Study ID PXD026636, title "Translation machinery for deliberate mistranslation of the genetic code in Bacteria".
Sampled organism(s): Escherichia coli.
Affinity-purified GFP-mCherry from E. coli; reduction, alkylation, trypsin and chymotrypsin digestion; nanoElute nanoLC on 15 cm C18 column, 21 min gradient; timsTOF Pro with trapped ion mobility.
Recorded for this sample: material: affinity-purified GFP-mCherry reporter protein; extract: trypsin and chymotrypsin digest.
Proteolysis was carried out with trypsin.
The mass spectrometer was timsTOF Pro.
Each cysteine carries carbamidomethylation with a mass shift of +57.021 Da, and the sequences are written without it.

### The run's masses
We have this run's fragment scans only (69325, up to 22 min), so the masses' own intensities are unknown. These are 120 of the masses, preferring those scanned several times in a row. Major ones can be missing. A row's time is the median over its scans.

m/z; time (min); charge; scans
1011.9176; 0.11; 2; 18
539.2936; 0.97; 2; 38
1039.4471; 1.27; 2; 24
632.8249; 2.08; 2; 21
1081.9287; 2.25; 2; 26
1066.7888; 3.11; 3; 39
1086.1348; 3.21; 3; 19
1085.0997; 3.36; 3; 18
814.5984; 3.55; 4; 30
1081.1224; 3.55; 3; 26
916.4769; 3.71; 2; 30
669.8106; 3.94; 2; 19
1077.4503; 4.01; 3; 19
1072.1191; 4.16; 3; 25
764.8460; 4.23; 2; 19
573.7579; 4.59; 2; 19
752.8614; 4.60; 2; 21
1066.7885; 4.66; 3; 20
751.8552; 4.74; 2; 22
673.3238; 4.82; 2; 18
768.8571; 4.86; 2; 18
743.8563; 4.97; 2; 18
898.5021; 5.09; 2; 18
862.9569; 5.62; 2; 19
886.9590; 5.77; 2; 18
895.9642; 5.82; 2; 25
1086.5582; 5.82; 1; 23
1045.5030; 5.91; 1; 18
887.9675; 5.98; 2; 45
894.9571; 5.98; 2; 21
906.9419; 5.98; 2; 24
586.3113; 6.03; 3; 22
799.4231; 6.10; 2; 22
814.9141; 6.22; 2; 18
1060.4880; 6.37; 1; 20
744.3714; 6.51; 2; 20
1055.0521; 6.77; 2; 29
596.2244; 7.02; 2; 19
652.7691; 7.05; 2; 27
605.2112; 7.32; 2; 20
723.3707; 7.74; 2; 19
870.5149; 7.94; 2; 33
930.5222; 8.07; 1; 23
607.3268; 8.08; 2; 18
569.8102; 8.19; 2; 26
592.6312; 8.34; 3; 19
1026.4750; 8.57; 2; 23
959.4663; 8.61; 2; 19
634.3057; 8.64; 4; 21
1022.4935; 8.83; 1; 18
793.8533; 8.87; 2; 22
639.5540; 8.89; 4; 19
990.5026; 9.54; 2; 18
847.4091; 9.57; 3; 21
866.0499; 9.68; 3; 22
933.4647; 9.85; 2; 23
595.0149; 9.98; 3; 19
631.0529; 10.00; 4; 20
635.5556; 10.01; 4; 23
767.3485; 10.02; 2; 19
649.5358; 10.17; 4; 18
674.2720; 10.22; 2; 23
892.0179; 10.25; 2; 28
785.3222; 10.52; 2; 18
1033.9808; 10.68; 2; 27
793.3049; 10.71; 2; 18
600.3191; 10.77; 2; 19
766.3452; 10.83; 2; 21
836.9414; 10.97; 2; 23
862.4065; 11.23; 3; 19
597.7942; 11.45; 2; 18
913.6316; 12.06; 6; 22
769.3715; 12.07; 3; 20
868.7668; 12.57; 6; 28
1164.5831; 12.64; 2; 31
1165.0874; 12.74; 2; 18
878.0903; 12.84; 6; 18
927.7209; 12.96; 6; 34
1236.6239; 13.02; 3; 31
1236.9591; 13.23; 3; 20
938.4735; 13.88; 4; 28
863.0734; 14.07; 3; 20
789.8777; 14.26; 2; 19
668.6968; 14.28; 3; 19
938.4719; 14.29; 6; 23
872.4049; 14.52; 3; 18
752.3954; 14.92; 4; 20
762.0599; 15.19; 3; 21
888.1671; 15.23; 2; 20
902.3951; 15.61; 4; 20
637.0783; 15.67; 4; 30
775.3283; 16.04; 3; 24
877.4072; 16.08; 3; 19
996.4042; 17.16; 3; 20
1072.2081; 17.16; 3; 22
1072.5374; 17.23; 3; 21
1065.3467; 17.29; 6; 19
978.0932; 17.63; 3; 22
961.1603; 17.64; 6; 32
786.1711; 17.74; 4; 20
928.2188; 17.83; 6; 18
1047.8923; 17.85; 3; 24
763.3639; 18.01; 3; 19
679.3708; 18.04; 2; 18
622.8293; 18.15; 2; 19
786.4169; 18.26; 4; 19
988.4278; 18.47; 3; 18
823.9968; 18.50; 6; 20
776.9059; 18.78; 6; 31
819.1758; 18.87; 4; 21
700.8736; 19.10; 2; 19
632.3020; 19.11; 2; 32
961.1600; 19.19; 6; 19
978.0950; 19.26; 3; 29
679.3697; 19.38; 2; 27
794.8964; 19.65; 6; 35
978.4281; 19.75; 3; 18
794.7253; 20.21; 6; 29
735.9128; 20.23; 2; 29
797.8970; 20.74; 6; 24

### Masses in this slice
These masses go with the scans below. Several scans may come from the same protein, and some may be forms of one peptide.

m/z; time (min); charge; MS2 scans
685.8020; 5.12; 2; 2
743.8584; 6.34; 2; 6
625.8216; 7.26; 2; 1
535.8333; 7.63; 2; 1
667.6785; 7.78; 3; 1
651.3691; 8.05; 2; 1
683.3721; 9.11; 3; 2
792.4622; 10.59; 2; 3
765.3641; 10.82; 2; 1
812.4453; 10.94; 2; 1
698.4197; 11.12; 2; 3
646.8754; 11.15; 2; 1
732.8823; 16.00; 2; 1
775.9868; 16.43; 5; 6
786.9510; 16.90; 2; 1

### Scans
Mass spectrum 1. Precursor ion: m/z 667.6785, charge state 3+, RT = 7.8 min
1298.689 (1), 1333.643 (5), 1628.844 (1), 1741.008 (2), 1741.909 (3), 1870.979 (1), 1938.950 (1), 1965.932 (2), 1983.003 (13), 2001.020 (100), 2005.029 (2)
Rank 1: MQIDSKPEELDRLDRR - low, 60% or anything else - low, 40%
Peak identities: 2001.020 (parent), 1741.909 (y(14)), 1628.844 (y(13)), 1298.689 (y(10))

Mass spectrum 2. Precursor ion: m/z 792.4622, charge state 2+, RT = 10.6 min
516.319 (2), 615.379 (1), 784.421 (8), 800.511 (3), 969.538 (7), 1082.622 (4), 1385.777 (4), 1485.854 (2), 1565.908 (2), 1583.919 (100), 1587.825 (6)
Rank 1: VVGFVLGKPPVSEQK - fairly high, 90%
Peak identities: 1583.919 (parent), 784.421 (y(7)), 969.538 (y(9)), 1082.622 (y(10)), 1385.777 (y(13)), 800.511 (b(8))

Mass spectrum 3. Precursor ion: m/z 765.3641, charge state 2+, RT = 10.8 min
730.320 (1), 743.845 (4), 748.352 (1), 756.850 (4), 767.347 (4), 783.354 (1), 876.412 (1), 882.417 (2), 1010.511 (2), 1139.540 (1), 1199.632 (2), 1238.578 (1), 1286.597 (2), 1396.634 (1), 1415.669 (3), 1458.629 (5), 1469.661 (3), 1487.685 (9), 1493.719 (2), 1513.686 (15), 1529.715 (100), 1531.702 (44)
Rank 1: (carb)-AEFEKVESQYEK - low, 40% or anything else - low, 60%
Peak identities: 1529.715 (parent), 756.850 (parent-NH3 2+), 1415.669 (y(11)), 882.417 (y(7)), 1010.511 (y(8)), 783.354 (y(6)), 876.412 (b(7)), 1139.540 (y(9))

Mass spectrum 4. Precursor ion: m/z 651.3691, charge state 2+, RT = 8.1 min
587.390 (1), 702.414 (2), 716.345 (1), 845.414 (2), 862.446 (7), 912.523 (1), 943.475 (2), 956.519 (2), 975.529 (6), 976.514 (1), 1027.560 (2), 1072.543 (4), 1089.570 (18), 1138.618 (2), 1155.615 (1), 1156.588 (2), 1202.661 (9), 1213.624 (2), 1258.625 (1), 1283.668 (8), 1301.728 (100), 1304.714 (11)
Rank 1: VLNLCDKLAQK - high, 99%
Peak identities: 1301.728 (parent), 1089.570 (y(9)), 1202.661 (y(10)), 862.446 (y(7)), 975.529 (y(8)), 1072.543 (y(9)-NH3), 845.414 (y(7)-NH3), 1027.560 (b(9)), 956.519 (b(8)), 702.414 (y(6)), 1155.615 (b(10)), 587.390 (y(5))

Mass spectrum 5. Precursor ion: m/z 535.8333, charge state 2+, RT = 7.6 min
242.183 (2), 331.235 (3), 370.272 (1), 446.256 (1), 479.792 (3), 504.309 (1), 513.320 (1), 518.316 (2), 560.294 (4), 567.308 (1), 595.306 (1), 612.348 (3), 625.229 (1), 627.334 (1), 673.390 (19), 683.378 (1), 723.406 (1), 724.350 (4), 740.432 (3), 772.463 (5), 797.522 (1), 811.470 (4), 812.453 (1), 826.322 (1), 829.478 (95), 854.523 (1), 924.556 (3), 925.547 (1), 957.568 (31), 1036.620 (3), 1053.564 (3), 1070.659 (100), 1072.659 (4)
Rank 1: LKGVLNDLAK - high, 99%
Peak identities: 1070.659 (parent), 829.478 (y(8)), 957.568 (y(9)), 673.390 (y(6)), 772.463 (y(7)), 811.470 (y(8)-H2O), 560.294 (y(5)), 740.432 (b(7)), 924.556 (b(9)), 331.235 (y(3)), 242.183 (b(2)), 446.256 (y(4)), 812.453 (y(8)-NH3), 723.406 (b(7)-NH3)

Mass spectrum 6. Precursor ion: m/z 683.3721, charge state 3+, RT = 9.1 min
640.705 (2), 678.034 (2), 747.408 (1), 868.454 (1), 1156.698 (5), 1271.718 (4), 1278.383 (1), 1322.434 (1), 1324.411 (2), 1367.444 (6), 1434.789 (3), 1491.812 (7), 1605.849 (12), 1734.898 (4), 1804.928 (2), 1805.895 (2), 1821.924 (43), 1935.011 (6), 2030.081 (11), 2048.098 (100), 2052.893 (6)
Rank 1: LLSENGYDPVYGARPLKR - fairly high, 90%
Peak identities: 2048.098 (parent), 1821.924 (y(16)), 1605.849 (y(14)), 1491.812 (y(13)), 1935.011 (y(17)), 1156.698 (y(10)), 1734.898 (y(15)), 1271.718 (y(11)), 1434.789 (y(12))

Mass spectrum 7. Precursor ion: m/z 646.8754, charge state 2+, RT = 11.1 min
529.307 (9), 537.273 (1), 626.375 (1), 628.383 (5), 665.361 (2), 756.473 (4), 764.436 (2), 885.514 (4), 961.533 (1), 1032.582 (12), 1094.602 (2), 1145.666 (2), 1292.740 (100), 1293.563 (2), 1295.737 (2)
Rank 1: FLFEKVPVGTR - high, 99%
Peak identities: 1292.740 (parent), 1032.582 (y(9)), 529.307 (y(5)), 628.383 (y(6)), 885.514 (y(8)), 756.473 (y(7)), 1145.666 (y(10)), 764.436 (b(6)), 665.361 (b(5)), 537.273 (b(4))

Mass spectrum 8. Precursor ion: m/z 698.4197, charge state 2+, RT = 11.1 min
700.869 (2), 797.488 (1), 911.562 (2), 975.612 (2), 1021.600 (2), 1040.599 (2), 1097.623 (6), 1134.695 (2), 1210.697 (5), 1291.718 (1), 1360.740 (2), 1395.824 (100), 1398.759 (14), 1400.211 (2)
Rank 1: GKLGENVPLLIDK - fairly high, 90%
Peak identities: 1395.824 (parent), 1097.623 (y(10)), 1210.697 (y(11)), 1021.600 (b(10)), 1134.695 (b(11)), 1040.599 (y(9)), 911.562 (y(8))

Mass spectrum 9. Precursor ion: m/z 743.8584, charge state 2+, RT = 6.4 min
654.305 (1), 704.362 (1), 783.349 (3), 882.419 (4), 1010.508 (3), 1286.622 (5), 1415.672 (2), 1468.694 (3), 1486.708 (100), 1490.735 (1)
Rank 1: AEFEKVESQYEK - high, 99%
Peak identities: 1486.708 (parent), 1286.622 (y(10)), 882.419 (y(7)), 1010.508 (y(8)), 783.349 (y(6)), 1415.672 (y(11)), 704.362 (b(6)), 654.305 (y(5))

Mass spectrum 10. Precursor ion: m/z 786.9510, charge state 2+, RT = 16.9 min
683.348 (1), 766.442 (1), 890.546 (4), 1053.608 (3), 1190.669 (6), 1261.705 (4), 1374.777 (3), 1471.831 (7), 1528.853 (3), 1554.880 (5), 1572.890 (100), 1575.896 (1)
Rank 1: TPLAHYFQLLLTR - high, 99%
Peak identities: 1572.890 (parent), 1471.831 (y(12)), 1190.669 (y(9)), 890.546 (y(7)), 1261.705 (y(10)), 1374.777 (y(11)), 1053.608 (y(8)), 683.348 (b(6))

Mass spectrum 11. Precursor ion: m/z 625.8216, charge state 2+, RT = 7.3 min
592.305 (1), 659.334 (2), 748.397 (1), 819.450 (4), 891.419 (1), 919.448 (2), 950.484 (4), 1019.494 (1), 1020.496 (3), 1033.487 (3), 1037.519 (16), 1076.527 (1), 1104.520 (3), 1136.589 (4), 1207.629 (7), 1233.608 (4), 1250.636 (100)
Rank 1: (carb)-AVSMARPYNAK - fairly high, 85% or anything else - very low, 15%
Peak identities: 1250.636 (parent), 1037.519 (y(9)), 819.450 (y(7)), 1136.589 (y(10)), 950.484 (y(8)), 1020.496 (y(9)-NH3), 1104.520 (b(10)), 1033.487 (b(9)), 659.334 (b(6)), 919.448 (b(8)), 748.397 (y(6)), 592.305 (y(5)), 1076.527 (a(10)), 1019.494 (y(9)-H2O)

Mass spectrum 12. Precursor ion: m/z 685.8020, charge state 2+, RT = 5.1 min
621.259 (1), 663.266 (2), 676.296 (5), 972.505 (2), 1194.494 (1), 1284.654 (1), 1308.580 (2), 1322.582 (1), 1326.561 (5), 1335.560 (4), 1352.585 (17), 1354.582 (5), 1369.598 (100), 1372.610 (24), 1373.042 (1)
Rank 1: unknown

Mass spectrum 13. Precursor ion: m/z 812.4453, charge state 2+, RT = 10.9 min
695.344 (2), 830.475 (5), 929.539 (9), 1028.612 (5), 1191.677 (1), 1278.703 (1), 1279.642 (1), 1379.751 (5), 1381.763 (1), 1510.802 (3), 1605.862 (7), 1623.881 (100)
Rank 1: IMTSYVVGQALKADK - high, 99%
Peak identities: 1623.881 (parent), 929.539 (y(9)), 1028.612 (y(10)), 1379.751 (y(13)), 830.475 (y(8)), 1510.802 (y(14)), 695.344 (b(6)), 1278.703 (y(12)), 1191.677 (y(11))

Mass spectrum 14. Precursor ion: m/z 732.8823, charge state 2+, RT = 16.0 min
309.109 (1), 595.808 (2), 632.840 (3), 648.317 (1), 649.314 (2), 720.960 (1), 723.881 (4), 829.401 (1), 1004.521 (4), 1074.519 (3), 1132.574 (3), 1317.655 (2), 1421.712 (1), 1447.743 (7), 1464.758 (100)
Rank 1: EAFIDKIWEWK - fairly high, 90%
Peak identities: 1464.758 (parent), 1004.521 (y(7)), 723.881 (parent-H2O 2+), 632.840 (y(9) 2+), 1132.574 (b(9)), 648.317 (y(4))

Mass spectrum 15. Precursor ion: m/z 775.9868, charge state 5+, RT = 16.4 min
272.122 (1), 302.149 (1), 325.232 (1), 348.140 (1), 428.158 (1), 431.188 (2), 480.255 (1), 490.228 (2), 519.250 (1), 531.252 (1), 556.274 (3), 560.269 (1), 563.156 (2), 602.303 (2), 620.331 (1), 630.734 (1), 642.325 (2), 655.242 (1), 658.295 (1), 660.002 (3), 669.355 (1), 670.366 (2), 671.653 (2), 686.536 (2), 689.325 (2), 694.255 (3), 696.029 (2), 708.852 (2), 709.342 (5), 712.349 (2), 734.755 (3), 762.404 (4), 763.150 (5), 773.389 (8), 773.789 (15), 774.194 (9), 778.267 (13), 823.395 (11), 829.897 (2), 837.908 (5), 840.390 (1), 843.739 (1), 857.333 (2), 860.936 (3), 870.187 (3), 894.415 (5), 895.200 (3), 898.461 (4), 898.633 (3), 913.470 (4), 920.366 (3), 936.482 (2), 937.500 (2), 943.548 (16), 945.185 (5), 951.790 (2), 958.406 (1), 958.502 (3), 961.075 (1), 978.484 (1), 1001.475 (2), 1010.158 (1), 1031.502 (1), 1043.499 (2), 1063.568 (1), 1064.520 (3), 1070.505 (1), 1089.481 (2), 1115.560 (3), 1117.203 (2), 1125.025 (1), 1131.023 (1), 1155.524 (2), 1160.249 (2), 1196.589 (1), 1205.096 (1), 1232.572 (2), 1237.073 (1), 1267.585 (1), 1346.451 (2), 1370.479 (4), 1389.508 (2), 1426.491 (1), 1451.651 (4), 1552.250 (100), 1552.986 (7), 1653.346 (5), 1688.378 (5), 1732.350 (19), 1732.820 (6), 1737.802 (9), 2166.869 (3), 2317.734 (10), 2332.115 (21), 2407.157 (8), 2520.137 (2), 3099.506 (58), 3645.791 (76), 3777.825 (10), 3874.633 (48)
Rank 1: VMALDGVVQTTERDEFIYHEMMTHVPLLAHGHAK - low, 60% or anything else - low, 40%
Peak identities: 3645.791 (y(32)), 943.548 (y(9)), 1732.820 (b(30) 2+), 913.470 (b(9)), 1115.560 (b(11)), 302.149 (b(3))

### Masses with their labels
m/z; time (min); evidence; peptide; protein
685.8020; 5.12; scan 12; unknown; -
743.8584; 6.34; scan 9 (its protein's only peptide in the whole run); AEFEKVESQYEK; yahO (rests on one peptide)
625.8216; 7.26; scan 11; (carb)-AVSMARPYNAK; uspA
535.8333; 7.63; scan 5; LKGVLNDLAK; clpB
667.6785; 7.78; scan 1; MQIDSKPEELDRLDRR (uncertain); clpB, if the peptide is right
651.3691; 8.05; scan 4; VLNLCDKLAQK; clpB
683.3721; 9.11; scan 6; LLSENGYDPVYGARPLKR; clpB
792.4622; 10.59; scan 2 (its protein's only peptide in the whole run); VVGFVLGKPPVSEQK; pth (rests on one peptide)
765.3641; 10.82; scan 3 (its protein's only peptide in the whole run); (carb)-AEFEKVESQYEK (only a guess); yahO, if the peptide is right (rests on one peptide)
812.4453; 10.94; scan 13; IMTSYVVGQALKADK; dacC
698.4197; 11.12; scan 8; GKLGENVPLLIDK; yibT
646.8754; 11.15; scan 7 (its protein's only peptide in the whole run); FLFEKVPVGTR; ybiS (rests on one peptide)
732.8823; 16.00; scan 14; EAFIDKIWEWK; valS
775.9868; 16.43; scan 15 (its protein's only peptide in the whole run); VMALDGVVQTTERDEFIYHEMMTHVPLLAHGHAK (uncertain); speE, if the peptide is right (rests on one peptide)
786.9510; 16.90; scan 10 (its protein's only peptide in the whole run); TPLAHYFQLLLTR; ymjA (rests on one peptide)

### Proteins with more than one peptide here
- Scans 4, 5 and 6: 3 peptides of Chaperone protein ClpB (clpB, P63285). These scans cover residues 90-100, 259-268 and 802-819 of its 857 residues. Scan 1 may belong here too.